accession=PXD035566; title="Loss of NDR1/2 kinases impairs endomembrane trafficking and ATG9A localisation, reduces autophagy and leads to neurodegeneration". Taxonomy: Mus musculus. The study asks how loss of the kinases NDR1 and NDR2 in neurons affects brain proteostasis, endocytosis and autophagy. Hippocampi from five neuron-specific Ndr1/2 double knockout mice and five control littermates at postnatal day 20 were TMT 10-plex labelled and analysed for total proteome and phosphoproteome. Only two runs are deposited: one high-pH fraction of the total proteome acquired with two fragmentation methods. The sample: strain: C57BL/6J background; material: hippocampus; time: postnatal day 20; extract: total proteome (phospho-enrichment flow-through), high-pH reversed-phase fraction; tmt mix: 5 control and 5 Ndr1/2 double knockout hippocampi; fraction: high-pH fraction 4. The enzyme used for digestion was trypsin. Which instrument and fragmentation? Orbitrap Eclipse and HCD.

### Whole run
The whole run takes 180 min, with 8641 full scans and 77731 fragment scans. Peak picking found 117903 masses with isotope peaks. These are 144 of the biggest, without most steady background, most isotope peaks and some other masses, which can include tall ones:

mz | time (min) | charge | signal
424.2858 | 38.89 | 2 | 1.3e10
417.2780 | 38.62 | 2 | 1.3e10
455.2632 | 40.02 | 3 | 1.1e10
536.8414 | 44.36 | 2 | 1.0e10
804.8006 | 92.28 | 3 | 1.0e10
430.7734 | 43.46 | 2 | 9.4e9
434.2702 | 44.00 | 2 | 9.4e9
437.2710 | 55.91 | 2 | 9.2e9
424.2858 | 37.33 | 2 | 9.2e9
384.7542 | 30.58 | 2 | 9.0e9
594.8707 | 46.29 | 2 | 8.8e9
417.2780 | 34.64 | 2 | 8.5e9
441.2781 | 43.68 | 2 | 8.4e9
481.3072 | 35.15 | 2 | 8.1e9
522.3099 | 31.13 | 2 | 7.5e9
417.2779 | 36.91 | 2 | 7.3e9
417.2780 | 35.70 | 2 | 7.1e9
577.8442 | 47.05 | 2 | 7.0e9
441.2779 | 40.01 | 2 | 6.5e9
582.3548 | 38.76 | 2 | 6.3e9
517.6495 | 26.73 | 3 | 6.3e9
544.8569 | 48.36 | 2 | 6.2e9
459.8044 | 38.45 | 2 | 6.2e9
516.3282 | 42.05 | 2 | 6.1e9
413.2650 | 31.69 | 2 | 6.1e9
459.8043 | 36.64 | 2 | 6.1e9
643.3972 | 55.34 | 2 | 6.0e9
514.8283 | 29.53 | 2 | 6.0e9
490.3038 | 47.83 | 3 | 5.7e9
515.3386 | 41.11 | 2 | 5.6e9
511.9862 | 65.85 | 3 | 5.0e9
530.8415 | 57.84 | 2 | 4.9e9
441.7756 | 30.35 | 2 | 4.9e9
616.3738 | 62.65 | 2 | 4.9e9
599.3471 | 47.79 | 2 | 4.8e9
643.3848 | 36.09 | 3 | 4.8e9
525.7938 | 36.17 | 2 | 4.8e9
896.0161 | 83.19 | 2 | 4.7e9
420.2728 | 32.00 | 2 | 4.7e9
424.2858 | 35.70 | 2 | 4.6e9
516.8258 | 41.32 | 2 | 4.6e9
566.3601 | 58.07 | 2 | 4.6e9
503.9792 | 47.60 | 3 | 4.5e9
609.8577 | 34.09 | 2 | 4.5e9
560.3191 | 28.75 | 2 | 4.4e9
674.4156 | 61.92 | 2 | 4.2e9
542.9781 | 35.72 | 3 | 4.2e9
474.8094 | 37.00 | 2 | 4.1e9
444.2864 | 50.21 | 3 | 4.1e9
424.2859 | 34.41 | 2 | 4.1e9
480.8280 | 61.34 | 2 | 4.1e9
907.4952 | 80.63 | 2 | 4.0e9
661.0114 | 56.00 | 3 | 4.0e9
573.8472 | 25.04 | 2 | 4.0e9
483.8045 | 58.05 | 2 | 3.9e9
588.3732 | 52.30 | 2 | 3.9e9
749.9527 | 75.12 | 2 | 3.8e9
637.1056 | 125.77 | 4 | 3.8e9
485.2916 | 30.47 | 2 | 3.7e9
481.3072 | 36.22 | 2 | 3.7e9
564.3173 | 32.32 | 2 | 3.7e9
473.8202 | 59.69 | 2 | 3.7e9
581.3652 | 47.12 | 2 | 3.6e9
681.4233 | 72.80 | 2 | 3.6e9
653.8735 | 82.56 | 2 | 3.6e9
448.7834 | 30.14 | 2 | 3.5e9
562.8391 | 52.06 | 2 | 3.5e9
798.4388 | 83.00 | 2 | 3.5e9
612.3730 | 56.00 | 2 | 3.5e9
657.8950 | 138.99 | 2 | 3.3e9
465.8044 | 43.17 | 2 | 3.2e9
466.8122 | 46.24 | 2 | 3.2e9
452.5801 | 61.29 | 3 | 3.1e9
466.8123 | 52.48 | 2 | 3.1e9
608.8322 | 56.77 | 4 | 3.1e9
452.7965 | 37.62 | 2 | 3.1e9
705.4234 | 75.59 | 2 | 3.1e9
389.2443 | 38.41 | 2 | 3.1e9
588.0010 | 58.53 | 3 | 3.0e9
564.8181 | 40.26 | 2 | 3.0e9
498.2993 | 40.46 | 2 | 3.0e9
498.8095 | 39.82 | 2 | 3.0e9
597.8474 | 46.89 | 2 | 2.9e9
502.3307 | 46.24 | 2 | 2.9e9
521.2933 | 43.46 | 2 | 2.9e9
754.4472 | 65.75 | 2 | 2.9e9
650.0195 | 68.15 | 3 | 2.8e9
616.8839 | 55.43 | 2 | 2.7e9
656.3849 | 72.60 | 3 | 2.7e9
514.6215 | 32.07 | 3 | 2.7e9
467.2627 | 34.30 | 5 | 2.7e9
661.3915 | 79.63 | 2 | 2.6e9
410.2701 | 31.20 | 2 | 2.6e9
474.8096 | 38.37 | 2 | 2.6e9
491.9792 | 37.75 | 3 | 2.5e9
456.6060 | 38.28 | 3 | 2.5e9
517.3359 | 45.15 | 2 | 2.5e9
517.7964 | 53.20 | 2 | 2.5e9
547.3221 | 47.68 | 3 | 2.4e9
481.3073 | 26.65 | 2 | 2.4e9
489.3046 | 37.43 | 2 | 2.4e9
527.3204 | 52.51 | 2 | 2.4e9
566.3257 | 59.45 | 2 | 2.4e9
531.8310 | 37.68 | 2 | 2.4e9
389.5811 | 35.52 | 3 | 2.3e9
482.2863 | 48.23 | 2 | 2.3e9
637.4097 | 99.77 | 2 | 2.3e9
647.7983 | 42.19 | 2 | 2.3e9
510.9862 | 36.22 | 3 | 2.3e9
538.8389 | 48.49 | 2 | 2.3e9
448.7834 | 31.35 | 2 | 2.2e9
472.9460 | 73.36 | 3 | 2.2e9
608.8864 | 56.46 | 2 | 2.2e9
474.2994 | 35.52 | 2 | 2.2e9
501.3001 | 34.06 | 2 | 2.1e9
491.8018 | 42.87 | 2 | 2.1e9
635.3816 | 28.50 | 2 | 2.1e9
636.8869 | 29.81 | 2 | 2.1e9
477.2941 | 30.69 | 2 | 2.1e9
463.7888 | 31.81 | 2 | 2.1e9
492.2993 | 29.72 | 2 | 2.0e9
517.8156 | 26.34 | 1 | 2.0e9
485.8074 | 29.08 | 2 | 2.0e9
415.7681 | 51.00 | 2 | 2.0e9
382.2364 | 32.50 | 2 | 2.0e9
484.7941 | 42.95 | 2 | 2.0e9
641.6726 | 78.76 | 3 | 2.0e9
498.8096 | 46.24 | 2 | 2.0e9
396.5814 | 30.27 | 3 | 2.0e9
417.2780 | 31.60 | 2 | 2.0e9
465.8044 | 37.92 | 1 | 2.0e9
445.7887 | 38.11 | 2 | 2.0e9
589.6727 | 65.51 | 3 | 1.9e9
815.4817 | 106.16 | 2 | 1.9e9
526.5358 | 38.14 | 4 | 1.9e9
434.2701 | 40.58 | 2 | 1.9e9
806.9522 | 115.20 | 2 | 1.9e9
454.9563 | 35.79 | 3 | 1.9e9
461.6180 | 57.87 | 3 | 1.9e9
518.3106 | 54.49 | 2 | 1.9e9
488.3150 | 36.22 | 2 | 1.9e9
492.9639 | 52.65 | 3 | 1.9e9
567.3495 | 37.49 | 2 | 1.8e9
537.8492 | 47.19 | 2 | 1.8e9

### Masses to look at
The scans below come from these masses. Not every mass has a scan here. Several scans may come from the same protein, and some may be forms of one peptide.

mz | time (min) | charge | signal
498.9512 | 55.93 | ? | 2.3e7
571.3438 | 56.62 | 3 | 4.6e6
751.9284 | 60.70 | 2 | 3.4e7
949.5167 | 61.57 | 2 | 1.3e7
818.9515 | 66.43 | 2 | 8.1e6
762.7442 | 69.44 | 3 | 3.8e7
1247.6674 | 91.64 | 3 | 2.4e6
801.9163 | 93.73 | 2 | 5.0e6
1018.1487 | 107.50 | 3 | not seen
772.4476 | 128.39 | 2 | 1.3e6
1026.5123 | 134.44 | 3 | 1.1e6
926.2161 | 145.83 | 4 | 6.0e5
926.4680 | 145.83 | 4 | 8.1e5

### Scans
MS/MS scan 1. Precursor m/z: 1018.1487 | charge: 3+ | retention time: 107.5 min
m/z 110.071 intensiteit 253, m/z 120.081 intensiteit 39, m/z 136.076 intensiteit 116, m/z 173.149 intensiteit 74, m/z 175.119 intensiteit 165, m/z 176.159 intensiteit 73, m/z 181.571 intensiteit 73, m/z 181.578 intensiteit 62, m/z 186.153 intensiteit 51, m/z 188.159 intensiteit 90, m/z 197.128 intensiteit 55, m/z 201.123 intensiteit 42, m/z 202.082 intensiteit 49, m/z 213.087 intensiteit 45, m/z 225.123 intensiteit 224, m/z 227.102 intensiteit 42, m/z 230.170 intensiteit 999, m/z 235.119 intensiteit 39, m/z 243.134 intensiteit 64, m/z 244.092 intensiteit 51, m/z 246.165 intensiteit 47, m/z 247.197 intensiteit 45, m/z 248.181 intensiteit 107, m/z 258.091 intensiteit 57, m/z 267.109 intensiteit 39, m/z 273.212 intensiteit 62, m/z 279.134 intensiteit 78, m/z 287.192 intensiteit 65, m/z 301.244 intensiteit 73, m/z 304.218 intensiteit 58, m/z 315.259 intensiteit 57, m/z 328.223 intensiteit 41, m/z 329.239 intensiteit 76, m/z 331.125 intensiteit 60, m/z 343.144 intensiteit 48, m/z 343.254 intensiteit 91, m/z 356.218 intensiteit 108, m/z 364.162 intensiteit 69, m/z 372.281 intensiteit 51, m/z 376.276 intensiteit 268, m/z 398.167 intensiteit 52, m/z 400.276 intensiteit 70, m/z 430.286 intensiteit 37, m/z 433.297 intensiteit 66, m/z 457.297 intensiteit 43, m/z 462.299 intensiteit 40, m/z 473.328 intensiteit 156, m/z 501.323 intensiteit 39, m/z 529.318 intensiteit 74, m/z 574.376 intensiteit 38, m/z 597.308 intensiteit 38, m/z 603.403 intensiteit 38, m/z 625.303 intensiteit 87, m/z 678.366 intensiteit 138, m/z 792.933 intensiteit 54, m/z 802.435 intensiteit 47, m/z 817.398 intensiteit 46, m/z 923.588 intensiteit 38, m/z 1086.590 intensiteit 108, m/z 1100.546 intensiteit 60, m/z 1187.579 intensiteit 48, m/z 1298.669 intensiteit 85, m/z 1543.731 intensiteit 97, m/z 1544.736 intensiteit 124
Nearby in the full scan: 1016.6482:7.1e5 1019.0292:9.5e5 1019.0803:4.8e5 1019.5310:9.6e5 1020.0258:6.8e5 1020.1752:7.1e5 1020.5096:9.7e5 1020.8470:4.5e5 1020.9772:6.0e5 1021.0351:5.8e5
Putative peptide: none found

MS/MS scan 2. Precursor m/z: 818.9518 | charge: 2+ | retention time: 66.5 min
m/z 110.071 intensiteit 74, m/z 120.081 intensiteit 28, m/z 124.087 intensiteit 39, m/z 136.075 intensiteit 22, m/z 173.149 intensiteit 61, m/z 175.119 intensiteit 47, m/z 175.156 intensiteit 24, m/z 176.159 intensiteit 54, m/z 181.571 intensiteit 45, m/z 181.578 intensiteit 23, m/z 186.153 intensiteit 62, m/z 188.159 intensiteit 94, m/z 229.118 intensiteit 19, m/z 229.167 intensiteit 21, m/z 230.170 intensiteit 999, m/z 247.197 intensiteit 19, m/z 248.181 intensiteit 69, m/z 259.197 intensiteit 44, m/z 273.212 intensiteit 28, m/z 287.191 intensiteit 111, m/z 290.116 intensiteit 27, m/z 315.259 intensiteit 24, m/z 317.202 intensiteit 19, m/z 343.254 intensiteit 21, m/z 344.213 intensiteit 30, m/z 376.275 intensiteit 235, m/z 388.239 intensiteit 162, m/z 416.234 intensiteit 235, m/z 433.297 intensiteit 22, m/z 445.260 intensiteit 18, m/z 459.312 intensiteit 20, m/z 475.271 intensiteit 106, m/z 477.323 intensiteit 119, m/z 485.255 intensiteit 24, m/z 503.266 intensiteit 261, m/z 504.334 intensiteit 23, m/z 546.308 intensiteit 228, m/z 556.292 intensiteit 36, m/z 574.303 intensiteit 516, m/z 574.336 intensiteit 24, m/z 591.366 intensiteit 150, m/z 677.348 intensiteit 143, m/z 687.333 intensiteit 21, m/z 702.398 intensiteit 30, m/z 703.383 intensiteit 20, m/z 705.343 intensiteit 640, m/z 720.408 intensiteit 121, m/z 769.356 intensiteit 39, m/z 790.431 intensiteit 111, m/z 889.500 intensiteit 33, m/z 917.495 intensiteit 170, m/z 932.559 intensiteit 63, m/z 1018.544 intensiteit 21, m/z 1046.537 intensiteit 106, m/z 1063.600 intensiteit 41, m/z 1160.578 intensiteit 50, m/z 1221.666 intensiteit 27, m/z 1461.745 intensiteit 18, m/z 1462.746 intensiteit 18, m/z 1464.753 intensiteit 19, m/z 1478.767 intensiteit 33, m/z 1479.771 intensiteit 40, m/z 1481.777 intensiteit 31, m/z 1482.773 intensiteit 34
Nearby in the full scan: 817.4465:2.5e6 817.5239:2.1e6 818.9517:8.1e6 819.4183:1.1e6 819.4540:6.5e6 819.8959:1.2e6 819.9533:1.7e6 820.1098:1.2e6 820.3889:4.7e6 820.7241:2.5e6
Putative peptide: [TMT6plex]-GESAMLVENTK[TMT6plex]
Estimated confidence: 99%
Alternative assignments: -
Source protein: Reticulon-4 (Rtn4, Q99P72)
Fragment matches: 376.275 -> y1, 477.323 -> y2, 591.366 -> y3, 720.408 -> y4, 932.559 -> y6, 1063.600 -> y7, 1221.666 -> y9, 287.191 -> b1, 416.234 -> b2, 503.266 -> b3, 574.303 -> b4, 705.343 -> b5, 917.495 -> b7, 1046.537 -> b8, 1160.578 -> b9, 459.312 -> y2-H2O, 574.336 -> y3-NH3, 702.398 -> y4-H2O, 703.383 -> y4-NH3, 485.255 -> b3-H2O, 556.292 -> b4-H2O, 687.333 -> b5-H2O, 259.197 -> a1, 388.239 -> a2, 475.271 -> a3, 546.308 -> a4, 677.348 -> a5, 889.500 -> a7, 1018.544 -> a8, 229.118 -> internal VE, 290.116 -> internal SAM, 230.170 -> tag ion

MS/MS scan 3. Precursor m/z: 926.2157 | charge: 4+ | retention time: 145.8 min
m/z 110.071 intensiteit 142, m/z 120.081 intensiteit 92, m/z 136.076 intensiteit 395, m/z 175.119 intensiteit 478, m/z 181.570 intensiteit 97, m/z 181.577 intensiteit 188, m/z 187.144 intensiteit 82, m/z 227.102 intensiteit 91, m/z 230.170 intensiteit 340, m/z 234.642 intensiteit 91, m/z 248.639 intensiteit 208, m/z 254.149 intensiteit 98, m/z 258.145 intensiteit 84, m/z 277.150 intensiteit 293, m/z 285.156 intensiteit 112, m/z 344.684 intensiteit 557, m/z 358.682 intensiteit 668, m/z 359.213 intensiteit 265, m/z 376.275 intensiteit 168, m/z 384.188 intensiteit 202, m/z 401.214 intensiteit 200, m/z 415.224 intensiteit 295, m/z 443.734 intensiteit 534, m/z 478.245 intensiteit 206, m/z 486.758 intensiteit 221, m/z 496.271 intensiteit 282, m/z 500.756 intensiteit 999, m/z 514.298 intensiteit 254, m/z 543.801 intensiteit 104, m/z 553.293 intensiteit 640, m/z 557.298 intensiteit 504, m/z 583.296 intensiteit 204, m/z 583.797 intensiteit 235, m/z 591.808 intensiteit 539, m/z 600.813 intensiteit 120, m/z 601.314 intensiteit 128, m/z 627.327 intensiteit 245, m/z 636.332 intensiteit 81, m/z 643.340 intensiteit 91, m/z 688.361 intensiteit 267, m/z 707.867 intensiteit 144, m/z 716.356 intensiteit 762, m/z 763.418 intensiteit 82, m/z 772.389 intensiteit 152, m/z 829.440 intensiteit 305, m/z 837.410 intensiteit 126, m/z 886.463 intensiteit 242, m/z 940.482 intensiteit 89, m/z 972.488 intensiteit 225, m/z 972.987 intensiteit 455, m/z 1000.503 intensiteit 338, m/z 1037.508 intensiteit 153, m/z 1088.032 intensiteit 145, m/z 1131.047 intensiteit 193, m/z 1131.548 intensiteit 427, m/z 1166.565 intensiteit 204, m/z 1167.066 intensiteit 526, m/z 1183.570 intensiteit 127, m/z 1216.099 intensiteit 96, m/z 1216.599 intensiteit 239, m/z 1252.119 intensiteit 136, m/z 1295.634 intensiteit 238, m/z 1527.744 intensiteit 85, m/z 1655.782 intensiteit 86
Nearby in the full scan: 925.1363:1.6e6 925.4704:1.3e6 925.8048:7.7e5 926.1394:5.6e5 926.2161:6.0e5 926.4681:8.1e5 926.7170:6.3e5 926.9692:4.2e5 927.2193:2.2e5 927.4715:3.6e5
Putative peptide: [TMT6plex]-EHGYLGNLSAVASTEGTIEETLNEASRELPER
Estimated confidence: 98%
Alternative assignments: -
Source protein: Reticulon-4 (Rtn4, Q99P72)
Fragment matches: 175.119 -> y1, 401.214 -> y3, 514.298 -> y4, 643.340 -> y5, 707.867 -> y12^2+, 772.389 -> y13^2+, 972.488 -> y17^2+, 1131.047 -> y20^2+, 1166.565 -> y21^2+, 1216.099 -> y22^2+, 359.213 -> b1, 496.271 -> b2, 248.639 -> b2^2+, 553.293 -> b3, 277.150 -> b3^2+, 716.356 -> b4, 358.682 -> b4^2+, 829.440 -> b5, 415.224 -> b5^2+, 886.463 -> b6, 443.734 -> b6^2+, 1000.503 -> b7, 500.756 -> b7^2+, 557.298 -> b8^2+, 600.813 -> b9^2+, 636.332 -> b10^2+, 384.188 -> y3-NH3, 940.482 -> y8-NH3, 1183.570 -> y10-NH3, 1655.782 -> y14-NH3, 591.808 -> b9-H2O^2+, 627.327 -> b10-H2O^2+, 688.361 -> a4, 227.102 -> internal PE, 258.145 -> internal SAV, 285.156 -> internal LGN, 110.071 -> immonium H, 136.076 -> immonium Y, 230.170 -> tag ion, 601.314 -> b9^2+ M+1, 972.987 -> y17^2+ M+1, 1131.548 -> y20^2+ M+1, 1167.066 -> y21^2+ M+1, 1216.599 -> y22^2+ M+1

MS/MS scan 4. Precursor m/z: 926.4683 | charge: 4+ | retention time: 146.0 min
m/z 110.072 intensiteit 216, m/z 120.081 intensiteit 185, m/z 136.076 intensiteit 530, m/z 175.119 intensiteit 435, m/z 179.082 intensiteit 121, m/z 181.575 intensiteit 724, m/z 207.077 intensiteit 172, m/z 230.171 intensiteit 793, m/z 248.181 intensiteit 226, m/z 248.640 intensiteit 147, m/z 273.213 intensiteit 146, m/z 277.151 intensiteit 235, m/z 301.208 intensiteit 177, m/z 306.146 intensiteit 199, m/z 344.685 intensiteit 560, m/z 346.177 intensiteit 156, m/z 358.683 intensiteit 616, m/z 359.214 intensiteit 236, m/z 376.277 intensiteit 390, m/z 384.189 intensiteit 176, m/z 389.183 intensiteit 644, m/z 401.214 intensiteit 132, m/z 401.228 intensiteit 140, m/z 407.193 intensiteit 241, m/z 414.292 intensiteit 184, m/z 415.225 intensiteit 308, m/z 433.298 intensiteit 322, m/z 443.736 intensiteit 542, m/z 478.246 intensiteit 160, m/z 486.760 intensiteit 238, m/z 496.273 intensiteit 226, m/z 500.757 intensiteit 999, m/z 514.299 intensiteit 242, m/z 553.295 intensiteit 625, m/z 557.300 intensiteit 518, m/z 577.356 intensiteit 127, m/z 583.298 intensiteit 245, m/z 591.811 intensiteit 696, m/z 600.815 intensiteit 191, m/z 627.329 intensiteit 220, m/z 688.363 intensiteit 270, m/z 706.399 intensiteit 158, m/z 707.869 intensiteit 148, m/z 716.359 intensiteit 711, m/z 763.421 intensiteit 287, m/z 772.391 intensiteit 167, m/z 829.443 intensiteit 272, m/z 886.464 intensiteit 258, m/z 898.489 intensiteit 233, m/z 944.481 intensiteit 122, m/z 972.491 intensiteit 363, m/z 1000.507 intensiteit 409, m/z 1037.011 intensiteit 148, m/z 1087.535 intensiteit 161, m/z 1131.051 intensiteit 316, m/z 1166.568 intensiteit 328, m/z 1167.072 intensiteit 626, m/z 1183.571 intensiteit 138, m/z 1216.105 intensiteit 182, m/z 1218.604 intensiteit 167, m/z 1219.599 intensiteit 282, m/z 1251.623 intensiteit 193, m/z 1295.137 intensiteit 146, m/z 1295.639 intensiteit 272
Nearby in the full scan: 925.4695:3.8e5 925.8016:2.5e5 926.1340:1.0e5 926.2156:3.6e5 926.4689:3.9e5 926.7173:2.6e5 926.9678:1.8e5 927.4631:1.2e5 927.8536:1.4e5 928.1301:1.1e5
Putative peptide: [TMT6plex]-EHGYLGNLSAVASTEGTIEETLNEASRELPER isolated at M+1
Estimated confidence: 98%
Alternative assignments: -
Source protein: Reticulon-4 (Rtn4, Q99P72)
Fragment matches: 175.119 -> y1, 401.214 -> y3, 514.299 -> y4, 707.869 -> y12^2+, 772.391 -> y13^2+, 972.491 -> y17^2+, 1037.011 -> y18^2+, 1087.535 -> y19^2+, 1131.051 -> y20^2+, 1166.568 -> y21^2+, 1216.105 -> y22^2+, 1295.137 -> y24^2+, 359.214 -> b1, 496.273 -> b2, 248.640 -> b2^2+, 553.295 -> b3, 277.151 -> b3^2+, 716.359 -> b4, 358.683 -> b4^2+, 829.443 -> b5, 415.225 -> b5^2+, 886.464 -> b6, 443.736 -> b6^2+, 1000.507 -> b7, 500.757 -> b7^2+, 557.300 -> b8^2+, 600.815 -> b9^2+, 384.189 -> y3-NH3, 591.811 -> b9-H2O^2+, 627.329 -> b10-H2O^2+, 688.363 -> a4, 110.072 -> immonium H, 136.076 -> immonium Y, 230.171 -> tag ion, 1167.072 -> y21^2+ M+1, 1295.639 -> y24^2+ M+1

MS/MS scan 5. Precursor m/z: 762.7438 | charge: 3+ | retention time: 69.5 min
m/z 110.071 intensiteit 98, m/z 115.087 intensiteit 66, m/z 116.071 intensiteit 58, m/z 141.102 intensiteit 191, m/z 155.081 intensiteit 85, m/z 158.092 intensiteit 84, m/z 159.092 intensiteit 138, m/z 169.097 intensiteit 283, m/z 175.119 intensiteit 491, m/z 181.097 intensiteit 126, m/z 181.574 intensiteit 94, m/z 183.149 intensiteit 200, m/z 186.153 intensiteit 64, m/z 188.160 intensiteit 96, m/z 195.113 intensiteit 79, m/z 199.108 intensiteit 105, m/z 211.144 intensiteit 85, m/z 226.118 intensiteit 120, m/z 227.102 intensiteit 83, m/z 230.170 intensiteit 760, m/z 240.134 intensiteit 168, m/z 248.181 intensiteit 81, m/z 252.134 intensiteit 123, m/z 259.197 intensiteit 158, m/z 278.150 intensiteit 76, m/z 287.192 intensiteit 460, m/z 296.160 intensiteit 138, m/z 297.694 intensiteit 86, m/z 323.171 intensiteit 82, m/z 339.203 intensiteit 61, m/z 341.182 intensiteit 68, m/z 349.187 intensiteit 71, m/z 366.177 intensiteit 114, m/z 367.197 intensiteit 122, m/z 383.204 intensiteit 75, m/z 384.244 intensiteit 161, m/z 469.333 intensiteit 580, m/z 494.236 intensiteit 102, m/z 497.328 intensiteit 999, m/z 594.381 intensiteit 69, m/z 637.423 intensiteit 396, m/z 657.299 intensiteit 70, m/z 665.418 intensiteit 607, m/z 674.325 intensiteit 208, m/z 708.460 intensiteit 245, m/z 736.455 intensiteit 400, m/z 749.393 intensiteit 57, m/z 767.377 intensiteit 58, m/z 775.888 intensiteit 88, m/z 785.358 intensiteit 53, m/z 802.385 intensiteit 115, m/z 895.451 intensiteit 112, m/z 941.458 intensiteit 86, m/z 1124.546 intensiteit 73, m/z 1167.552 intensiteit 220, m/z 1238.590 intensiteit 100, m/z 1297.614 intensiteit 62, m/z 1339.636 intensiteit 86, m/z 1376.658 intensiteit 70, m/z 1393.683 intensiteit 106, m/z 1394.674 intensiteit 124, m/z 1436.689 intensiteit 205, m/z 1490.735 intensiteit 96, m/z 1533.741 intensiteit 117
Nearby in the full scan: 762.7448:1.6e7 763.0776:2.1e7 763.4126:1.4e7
Putative peptide: [TMT6plex]-GPLPAAPPTAPERQPSWER
Estimated confidence: 99%
Alternative assignments: -
Source protein: Reticulon-4 (Rtn4, Q99P72)
Fragment matches: 175.119 -> y1, 674.325 -> y5, 802.385 -> y6, 775.888 -> y13^2+, 895.451 -> y16^2+, 287.192 -> b1, 384.244 -> b2, 497.328 -> b3, 594.381 -> b4, 665.418 -> b5, 736.455 -> b6, 158.092 -> y1-NH3, 657.299 -> y5-NH3, 785.358 -> y6-NH3, 941.458 -> y7-NH3, 1167.552 -> y9-NH3, 1238.590 -> y10-NH3, 1339.636 -> y11-NH3, 1436.689 -> y12-NH3, 1533.741 -> y13-NH3, 767.377 -> y13-NH3^2+, 259.197 -> a1, 469.333 -> a3, 637.423 -> a5, 708.460 -> a6, 141.102 -> internal PA-CO, 169.097 -> internal PA, 181.097 -> internal PT-H2O, 183.149 -> internal PL-CO, 195.113 -> internal PP, 199.108 -> internal PT, 211.144 -> internal PL, 226.118 -> internal QP, 227.102 -> internal PE, 240.134 -> internal PAA, 278.150 -> internal PPT-H2O, 296.160 -> internal PPT, 367.197 -> internal APPT, 383.204 -> internal PER, 159.092 -> immonium W, 230.170 -> tag ion

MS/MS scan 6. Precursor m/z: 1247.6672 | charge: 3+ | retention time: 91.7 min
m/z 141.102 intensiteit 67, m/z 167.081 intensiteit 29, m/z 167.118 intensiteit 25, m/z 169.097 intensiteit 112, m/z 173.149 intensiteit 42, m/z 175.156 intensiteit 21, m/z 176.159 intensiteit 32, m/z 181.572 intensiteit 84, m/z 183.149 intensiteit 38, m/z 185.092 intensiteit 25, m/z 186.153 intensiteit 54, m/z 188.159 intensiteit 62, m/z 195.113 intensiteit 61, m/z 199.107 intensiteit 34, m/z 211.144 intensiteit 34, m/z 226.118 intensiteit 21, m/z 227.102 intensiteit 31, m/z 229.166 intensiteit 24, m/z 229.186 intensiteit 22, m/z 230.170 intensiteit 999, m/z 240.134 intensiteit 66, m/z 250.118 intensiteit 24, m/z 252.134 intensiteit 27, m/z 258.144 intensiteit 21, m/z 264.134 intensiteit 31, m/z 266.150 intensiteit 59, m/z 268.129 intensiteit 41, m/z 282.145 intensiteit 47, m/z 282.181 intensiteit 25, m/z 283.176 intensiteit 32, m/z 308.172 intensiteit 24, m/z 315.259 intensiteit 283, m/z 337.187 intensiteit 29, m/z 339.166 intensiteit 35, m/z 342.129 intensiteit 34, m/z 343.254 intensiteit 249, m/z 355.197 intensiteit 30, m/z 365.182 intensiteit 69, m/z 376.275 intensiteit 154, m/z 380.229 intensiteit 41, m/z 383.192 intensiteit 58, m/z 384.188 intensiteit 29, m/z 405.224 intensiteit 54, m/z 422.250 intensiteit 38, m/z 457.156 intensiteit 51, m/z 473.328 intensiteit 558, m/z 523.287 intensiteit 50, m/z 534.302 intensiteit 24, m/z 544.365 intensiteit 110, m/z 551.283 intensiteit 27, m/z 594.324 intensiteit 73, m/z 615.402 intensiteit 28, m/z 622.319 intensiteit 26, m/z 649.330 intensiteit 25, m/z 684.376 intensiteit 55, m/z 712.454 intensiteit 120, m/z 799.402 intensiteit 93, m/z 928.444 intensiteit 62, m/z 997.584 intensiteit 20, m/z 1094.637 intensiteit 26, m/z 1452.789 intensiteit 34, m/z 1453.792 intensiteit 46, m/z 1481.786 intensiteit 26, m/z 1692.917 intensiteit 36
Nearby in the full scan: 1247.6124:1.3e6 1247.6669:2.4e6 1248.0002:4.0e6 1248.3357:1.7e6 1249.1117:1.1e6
Putative peptide: [TMT6plex]-LPEDDEPPARPPAPAGASPLAEPAAPPSTPAAPK[TMT6plex]
Estimated confidence: 90%
Alternative assignments: -
Source protein: Reticulon-4 (Rtn4, Q99P72)
Fragment matches: 376.275 -> y1, 473.328 -> y2, 544.365 -> y3, 615.402 -> y4, 712.454 -> y5, 997.584 -> y8, 1094.637 -> y9, 343.254 -> b1, 684.376 -> b4, 799.402 -> b5, 928.444 -> b6, 315.259 -> a1, 226.118 -> internal PAG, 240.134 -> internal APA, 264.134 -> internal PPS-H2O, 266.150 -> internal PPA, 282.145 -> internal PPS, 282.181 -> internal PLA, 337.187 -> internal PAPA, 342.129 -> internal PED, 383.192 -> internal PPST, 384.188 -> internal PAGAS, 422.250 -> internal PPAR, 457.156 -> internal PEDD, 551.283 -> internal PPSTPA, 230.170 -> tag ion

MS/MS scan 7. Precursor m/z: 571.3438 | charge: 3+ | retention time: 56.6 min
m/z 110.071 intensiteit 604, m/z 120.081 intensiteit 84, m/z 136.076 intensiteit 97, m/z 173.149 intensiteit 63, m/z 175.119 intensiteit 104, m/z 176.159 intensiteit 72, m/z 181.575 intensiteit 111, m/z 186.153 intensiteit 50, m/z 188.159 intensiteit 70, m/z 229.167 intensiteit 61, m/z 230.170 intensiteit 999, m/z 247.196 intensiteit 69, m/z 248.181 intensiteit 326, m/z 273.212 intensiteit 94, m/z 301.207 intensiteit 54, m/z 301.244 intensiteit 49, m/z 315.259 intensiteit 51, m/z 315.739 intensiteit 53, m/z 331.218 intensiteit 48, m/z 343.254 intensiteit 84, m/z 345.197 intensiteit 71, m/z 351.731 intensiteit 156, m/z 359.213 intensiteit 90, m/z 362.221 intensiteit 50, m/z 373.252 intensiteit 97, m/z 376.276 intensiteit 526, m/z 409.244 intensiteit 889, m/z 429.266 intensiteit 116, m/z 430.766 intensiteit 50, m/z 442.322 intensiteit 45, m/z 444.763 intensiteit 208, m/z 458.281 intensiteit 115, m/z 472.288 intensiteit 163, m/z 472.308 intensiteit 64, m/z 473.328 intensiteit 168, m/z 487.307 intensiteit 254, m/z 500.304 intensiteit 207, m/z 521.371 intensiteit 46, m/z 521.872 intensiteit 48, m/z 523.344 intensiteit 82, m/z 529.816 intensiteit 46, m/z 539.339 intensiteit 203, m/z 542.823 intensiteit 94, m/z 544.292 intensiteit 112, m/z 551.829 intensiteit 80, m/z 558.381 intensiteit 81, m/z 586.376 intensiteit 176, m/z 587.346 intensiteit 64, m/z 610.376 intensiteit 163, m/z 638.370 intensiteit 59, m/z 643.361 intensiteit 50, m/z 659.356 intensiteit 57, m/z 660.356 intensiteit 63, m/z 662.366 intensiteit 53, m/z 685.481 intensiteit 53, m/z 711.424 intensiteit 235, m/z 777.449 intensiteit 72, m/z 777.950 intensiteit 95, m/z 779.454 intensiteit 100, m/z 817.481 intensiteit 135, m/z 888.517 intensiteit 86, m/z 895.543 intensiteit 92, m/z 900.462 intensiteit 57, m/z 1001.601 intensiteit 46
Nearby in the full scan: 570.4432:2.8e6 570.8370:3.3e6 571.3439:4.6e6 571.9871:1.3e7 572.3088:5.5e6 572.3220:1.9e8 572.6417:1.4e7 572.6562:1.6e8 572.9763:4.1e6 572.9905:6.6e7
Putative peptide: [TMT6plex]-K[TMT6plex]DDAITAYK[TMT6plex]
Estimated confidence: 99%
Alternative assignments: -
Source protein: Polymerase delta-interacting protein 3 (Poldip3, Q8BG81)
Fragment matches: 376.276 -> y1, 539.339 -> y2, 610.376 -> y3, 711.424 -> y4, 895.543 -> y6, 351.731 -> b2^2+, 817.481 -> b3, 409.244 -> b3^2+, 888.517 -> b4, 444.763 -> b4^2+, 1001.601 -> b5, 551.829 -> b6^2+, 587.346 -> b7^2+, 542.823 -> b6-H2O^2+, 136.076 -> immonium Y, 230.170 -> tag ion

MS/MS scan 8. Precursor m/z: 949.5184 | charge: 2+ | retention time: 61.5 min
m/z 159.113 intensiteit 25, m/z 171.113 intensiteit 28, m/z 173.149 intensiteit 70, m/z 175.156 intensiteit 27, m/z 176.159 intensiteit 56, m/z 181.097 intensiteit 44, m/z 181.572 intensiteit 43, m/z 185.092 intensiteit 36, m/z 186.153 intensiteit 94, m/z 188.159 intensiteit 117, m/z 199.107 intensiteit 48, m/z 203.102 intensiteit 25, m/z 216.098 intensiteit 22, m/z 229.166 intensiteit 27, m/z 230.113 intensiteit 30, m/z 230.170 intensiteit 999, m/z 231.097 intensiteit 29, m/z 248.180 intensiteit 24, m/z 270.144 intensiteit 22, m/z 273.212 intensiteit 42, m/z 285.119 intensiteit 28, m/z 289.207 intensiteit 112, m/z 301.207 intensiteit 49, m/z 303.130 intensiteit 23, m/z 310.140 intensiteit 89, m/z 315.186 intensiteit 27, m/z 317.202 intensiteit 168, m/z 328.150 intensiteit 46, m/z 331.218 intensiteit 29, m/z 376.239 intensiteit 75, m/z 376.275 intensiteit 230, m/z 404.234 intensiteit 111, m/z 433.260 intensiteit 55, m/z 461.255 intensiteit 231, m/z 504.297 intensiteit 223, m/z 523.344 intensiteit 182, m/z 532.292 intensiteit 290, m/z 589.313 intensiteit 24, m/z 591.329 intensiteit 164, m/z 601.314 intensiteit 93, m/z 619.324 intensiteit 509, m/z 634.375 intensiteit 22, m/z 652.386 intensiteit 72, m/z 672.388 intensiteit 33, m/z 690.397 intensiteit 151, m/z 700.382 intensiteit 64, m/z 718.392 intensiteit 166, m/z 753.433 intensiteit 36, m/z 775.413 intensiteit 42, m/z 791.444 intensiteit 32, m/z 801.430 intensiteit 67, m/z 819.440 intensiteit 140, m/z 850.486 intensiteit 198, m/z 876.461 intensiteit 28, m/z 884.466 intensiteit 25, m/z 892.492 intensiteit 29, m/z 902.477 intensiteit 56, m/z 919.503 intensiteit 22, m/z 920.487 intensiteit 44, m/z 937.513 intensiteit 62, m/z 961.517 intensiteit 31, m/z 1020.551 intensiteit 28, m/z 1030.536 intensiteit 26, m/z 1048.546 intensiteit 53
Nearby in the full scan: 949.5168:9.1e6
Putative peptide: [TMT6plex]-SSGASVTTQPTEFK[TMT6plex]
Estimated confidence: 99%
Alternative assignments: -
Source protein: Polymerase delta-interacting protein 3 (Poldip3, Q8BG81)
Fragment matches: 376.275 -> y1, 523.344 -> y2, 652.386 -> y3, 753.433 -> y4, 850.486 -> y5, 317.202 -> b1, 404.234 -> b2, 461.255 -> b3, 532.292 -> b4, 619.324 -> b5, 718.392 -> b6, 819.440 -> b7, 920.487 -> b8, 1048.546 -> b9, 634.375 -> y3-H2O, 961.517 -> y6-NH3, 601.314 -> b5-H2O, 700.382 -> b6-H2O, 801.430 -> b7-H2O, 902.477 -> b8-H2O, 1030.536 -> b9-H2O, 289.207 -> a1, 376.239 -> a2, 433.260 -> a3, 504.297 -> a4, 591.329 -> a5, 690.397 -> a6, 791.444 -> a7, 892.492 -> a8, 1020.551 -> a9, 171.113 -> internal PT-CO, 181.097 -> internal PT-H2O, 185.092 -> internal TT-H2O, 199.107 -> internal PT, 203.102 -> internal TT, 216.098 -> internal SGA, 230.113 -> internal TQ, 231.097 -> internal TE, 303.130 -> internal SGAS, 310.140 -> internal PTE-H2O, 328.150 -> internal PTE, 230.170 -> tag ion

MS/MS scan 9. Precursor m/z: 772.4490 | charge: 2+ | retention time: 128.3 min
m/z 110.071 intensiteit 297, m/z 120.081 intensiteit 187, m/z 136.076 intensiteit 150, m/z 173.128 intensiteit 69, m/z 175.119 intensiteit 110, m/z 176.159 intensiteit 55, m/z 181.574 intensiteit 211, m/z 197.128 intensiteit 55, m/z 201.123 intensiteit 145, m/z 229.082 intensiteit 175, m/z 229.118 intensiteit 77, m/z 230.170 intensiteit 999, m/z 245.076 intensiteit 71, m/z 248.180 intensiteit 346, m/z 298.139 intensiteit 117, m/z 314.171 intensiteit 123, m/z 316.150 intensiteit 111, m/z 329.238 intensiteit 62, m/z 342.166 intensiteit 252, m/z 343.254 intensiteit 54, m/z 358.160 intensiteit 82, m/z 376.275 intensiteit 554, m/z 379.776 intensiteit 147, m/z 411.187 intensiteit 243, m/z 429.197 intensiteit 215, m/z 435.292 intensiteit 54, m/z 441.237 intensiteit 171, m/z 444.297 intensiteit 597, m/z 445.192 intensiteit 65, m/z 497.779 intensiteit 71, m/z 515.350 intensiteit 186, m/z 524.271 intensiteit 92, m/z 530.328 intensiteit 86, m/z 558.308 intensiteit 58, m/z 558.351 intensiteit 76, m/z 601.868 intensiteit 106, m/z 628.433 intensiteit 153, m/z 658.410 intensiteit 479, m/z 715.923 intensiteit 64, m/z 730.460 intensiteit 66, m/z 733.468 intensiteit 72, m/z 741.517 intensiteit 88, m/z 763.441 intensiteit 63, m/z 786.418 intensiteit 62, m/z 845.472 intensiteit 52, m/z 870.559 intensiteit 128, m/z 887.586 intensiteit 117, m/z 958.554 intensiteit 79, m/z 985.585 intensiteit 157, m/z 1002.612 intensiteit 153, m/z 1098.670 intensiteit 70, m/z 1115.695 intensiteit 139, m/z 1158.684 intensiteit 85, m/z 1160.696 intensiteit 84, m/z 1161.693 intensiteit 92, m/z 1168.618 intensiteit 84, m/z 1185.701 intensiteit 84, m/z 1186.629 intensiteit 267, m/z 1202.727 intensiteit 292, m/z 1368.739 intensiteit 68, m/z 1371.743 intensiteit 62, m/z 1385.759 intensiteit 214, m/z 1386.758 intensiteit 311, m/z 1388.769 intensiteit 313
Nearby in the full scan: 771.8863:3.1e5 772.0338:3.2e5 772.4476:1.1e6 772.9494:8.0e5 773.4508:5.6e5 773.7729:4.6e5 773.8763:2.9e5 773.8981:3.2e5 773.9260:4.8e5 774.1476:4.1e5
Putative peptide: [Acetyl]-ADLSLDELIRK[TMT6plex]
Estimated confidence: 99%
Alternative assignments: -
Source protein: Polymerase delta-interacting protein 3 (Poldip3, Q8BG81)
Fragment matches: 376.275 -> y1, 887.586 -> y5, 444.297 -> y5^2+, 1002.612 -> y6, 1115.695 -> y7, 558.351 -> y7^2+, 1202.727 -> y8, 601.868 -> y8^2+, 658.410 -> y9^2+, 715.923 -> y10^2+, 229.082 -> b2, 342.166 -> b3, 429.197 -> b4, 1168.618 -> b10, 515.350 -> y2-NH3, 628.433 -> y3-NH3, 741.517 -> y4-NH3, 870.559 -> y5-NH3, 435.292 -> y5-H2O^2+, 985.585 -> y6-NH3, 1098.670 -> y7-NH3, 1185.701 -> y8-NH3, 411.187 -> b4-H2O, 524.271 -> b5-H2O, 314.171 -> a3, 763.441 -> p-H2O^2+, 173.128 -> internal LS-CO, 201.123 -> internal LS, 229.118 -> internal DL, 245.076 -> internal DE, 298.139 -> internal DLS-H2O, 316.150 -> internal DLS, 358.160 -> internal LDE, 445.192 -> internal SLDE, 230.170 -> tag ion

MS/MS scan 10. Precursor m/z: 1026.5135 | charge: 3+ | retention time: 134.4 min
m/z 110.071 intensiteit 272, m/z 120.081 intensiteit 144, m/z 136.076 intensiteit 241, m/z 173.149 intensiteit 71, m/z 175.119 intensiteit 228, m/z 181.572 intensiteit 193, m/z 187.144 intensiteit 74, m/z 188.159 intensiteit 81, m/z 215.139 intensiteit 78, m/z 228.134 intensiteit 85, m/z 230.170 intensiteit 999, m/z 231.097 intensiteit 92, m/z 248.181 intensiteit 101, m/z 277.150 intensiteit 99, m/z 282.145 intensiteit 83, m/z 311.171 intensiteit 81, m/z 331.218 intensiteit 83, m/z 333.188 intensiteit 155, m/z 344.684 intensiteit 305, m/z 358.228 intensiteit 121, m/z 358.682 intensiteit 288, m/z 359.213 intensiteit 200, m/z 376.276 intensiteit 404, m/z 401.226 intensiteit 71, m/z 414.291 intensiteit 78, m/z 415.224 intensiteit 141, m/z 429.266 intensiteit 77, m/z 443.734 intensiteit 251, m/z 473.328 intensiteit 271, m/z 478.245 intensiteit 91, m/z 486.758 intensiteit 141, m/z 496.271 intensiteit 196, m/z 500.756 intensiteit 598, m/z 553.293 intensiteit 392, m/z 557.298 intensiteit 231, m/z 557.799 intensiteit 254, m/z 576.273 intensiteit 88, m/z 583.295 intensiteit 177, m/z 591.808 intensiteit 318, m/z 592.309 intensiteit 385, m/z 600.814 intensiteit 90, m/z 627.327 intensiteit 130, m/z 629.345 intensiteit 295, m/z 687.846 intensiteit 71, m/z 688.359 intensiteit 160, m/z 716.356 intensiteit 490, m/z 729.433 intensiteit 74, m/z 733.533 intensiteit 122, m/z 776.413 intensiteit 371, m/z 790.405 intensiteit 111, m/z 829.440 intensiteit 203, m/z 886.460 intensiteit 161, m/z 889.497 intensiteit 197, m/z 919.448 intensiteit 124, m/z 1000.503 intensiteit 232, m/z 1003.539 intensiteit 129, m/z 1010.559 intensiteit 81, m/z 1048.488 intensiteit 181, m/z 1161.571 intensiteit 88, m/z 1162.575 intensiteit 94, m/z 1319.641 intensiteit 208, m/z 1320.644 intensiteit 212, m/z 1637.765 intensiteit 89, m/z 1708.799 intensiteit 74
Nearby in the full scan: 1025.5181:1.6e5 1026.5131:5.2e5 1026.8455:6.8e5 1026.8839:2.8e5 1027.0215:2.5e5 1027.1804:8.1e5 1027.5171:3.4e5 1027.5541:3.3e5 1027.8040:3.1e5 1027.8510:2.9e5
Relative to scan 3, this peptide measures about 624.32 Da lighter. The peaks in common include that scan's b5^2+, b6, b6^2+, b7, b7^2+, b8^2+, b9^2+ and y1.
Putative peptide: [TMT6plex]-EHGYLGNLSAVASTEGTIEETLNEASR
Estimated confidence: 99%
Alternative assignments: -
Source protein: Reticulon-4 (Rtn4, Q99P72)
Fragment matches: 175.119 -> y1, 333.188 -> y3, 576.273 -> y5, 790.405 -> y7, 919.448 -> y8, 1048.488 -> y9, 1161.571 -> y10, 1319.641 -> y12, 359.213 -> b1, 496.271 -> b2, 553.293 -> b3, 277.150 -> b3^2+, 716.356 -> b4, 358.682 -> b4^2+, 829.440 -> b5, 415.224 -> b5^2+, 886.460 -> b6, 443.734 -> b6^2+, 1000.503 -> b7, 500.756 -> b7^2+, 557.298 -> b8^2+, 600.814 -> b9^2+, 591.808 -> b9-H2O^2+, 627.327 -> b10-H2O^2+, 331.218 -> a1, 688.359 -> a4, 187.144 -> internal TI-CO, 215.139 -> internal TI, 228.134 -> internal NL, 231.097 -> internal TE, 110.071 -> immonium H, 136.076 -> immonium Y, 230.170 -> tag ion, 557.799 -> b8^2+ M+1, 592.309 -> b9-H2O^2+ M+1, 1162.575 -> y10 M+1, 1320.644 -> y12 M+1

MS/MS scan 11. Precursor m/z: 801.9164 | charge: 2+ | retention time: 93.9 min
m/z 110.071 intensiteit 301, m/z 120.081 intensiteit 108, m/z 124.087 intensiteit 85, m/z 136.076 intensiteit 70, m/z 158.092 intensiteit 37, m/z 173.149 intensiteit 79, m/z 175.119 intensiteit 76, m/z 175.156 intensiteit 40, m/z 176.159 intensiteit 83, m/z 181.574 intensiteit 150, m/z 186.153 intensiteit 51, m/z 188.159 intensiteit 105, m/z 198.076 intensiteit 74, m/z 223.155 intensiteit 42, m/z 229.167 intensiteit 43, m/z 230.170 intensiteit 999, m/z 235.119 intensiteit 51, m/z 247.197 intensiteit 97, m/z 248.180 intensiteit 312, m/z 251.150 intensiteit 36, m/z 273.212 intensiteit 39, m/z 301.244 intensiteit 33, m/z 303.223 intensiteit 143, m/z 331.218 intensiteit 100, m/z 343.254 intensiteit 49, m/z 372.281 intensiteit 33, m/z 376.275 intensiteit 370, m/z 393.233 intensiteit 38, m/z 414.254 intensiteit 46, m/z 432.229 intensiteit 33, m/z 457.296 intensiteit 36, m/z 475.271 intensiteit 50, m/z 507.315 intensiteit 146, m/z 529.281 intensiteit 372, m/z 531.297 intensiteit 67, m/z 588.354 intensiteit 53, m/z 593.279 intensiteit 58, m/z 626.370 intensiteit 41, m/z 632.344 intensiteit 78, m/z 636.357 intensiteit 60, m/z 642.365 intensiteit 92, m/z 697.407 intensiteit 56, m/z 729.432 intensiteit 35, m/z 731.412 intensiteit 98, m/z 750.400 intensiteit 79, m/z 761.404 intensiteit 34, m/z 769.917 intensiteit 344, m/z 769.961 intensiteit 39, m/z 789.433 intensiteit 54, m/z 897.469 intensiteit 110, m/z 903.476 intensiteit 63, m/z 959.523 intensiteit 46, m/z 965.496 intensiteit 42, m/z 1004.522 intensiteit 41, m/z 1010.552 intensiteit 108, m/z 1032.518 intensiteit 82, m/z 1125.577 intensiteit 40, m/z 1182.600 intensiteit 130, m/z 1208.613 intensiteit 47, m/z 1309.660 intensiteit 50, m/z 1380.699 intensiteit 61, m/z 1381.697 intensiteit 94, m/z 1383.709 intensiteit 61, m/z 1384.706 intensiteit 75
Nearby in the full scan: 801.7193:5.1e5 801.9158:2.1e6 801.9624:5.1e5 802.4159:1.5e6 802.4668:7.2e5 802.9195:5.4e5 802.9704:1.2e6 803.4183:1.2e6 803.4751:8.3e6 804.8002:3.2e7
Putative peptide: [TMT6plex]-TM[Oxidation]DIFNEMK[TMT6plex]
Estimated confidence: 99%
Alternative assignments: -
Source protein: Reticulon-4 (Rtn4, Q99P72)
Fragment matches: 376.275 -> y1, 507.315 -> y2, 636.357 -> y3, 750.400 -> y4, 897.469 -> y5, 1010.552 -> y6, 1125.577 -> y7, 331.218 -> b1, 593.279 -> b3, 1208.613 -> y8-CH4SO, 414.254 -> b2-CH4SO, 529.281 -> b3-CH4SO, 642.365 -> b4-CH4SO, 789.433 -> b5-CH4SO, 903.476 -> b6-CH4SO, 1032.518 -> b7-CH4SO, 303.223 -> a1, 769.917 -> p-CH4SO^2+, 120.081 -> immonium F, 230.170 -> tag ion

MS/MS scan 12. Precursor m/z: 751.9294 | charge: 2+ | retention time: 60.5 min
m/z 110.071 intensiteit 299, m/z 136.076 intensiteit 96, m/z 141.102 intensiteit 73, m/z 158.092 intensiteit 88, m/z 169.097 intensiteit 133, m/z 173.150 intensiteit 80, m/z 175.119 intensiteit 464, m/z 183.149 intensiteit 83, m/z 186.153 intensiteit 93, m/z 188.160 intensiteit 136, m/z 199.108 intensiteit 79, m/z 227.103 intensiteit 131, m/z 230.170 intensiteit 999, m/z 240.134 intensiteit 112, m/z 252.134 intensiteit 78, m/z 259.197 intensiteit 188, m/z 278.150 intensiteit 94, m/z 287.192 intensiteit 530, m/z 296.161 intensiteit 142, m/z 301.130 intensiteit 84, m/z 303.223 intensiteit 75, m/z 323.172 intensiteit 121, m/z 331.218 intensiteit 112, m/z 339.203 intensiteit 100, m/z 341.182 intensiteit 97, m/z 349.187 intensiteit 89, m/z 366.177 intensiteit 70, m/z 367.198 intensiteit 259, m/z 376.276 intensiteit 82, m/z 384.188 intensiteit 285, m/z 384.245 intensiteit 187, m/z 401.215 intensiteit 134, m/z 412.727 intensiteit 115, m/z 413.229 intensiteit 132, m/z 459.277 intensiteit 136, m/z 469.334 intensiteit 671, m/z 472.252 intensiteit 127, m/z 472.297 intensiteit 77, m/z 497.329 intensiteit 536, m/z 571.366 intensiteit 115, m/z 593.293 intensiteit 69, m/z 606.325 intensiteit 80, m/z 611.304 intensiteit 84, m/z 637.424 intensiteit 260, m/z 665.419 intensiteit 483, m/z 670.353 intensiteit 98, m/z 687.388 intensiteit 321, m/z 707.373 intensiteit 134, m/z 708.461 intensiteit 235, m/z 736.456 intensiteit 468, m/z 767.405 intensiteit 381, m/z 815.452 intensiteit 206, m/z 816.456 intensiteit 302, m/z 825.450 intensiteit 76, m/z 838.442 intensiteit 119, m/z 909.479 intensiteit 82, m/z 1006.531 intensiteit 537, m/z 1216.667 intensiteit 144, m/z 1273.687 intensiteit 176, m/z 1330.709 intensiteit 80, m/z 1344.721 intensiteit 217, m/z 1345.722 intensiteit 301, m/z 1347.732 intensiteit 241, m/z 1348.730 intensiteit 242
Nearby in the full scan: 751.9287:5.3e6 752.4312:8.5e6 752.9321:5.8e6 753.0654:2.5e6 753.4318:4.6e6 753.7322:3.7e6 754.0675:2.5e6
Against scan 5, this peptide measures about 783.37 Da lighter. The peaks in common include scan 5's b1, b2, b3, b5, b6 and y1.
Putative peptide: [TMT6plex]-GPLPAAPPTAPER
Estimated confidence: 99%
Alternative assignments: -
Source protein: Reticulon-4 (Rtn4, Q99P72)
Fragment matches: 175.119 -> y1, 401.215 -> y3, 472.252 -> y4, 670.353 -> y6, 767.405 -> y7, 838.442 -> y8, 909.479 -> y9, 1006.531 -> y10, 1216.667 -> y12, 287.192 -> b1, 384.245 -> b2, 497.329 -> b3, 665.419 -> b5, 736.456 -> b6, 158.092 -> y1-NH3, 384.188 -> y3-NH3, 259.197 -> a1, 469.334 -> a3, 637.424 -> a5, 708.461 -> a6, 141.102 -> internal PA-CO, 169.097 -> internal PA, 199.108 -> internal PT, 227.103 -> internal PE, 240.134 -> internal PAA, 278.150 -> internal PPT-H2O, 296.161 -> internal PPT, 367.198 -> internal APPT, 593.293 -> internal PPTAPE, 230.170 -> tag ion

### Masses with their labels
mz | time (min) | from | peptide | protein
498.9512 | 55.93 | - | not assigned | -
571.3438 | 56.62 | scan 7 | [TMT6plex]-K[TMT6plex]DDAITAYK[TMT6plex] | Poldip3
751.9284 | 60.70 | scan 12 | [TMT6plex]-GPLPAAPPTAPER | Rtn4
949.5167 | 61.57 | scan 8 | [TMT6plex]-SSGASVTTQPTEFK[TMT6plex] | Poldip3
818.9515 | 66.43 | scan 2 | [TMT6plex]-GESAMLVENTK[TMT6plex] | Rtn4
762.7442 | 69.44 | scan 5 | [TMT6plex]-GPLPAAPPTAPERQPSWER | Rtn4
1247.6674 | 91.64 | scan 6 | [TMT6plex]-LPEDDEPPARPPAPAGASPLAEPAAPPSTPAAPK[TMT6plex] | Rtn4
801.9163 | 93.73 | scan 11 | [TMT6plex]-TM[Oxidation]DIFNEMK[TMT6plex] | Rtn4
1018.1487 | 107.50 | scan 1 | not assigned | -
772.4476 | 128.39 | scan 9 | [Acetyl]-ADLSLDELIRK[TMT6plex] | Poldip3
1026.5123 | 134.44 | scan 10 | [TMT6plex]-EHGYLGNLSAVASTEGTIEETLNEASR | Rtn4
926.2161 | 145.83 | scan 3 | [TMT6plex]-EHGYLGNLSAVASTEGTIEETLNEASRELPER | Rtn4
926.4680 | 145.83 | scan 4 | [TMT6plex]-EHGYLGNLSAVASTEGTIEETLNEASRELPER isolated at M+1 | Rtn4

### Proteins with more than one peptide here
- Scans 2, 3, 4, 5, 6, 10, 11 and 12: 7 peptides of Reticulon-4 (Rtn4, Q99P72). These scans cover residues 90-108, 128-161, 232-263, 294-304 and 348-356 of its 1162 residues.
- Scans 7, 8 and 9: 3 peptides of Polymerase delta-interacting protein 3 (Poldip3, Q8BG81). These scans cover residues 2-12, 324-332 and 404-417 of its 420 residues.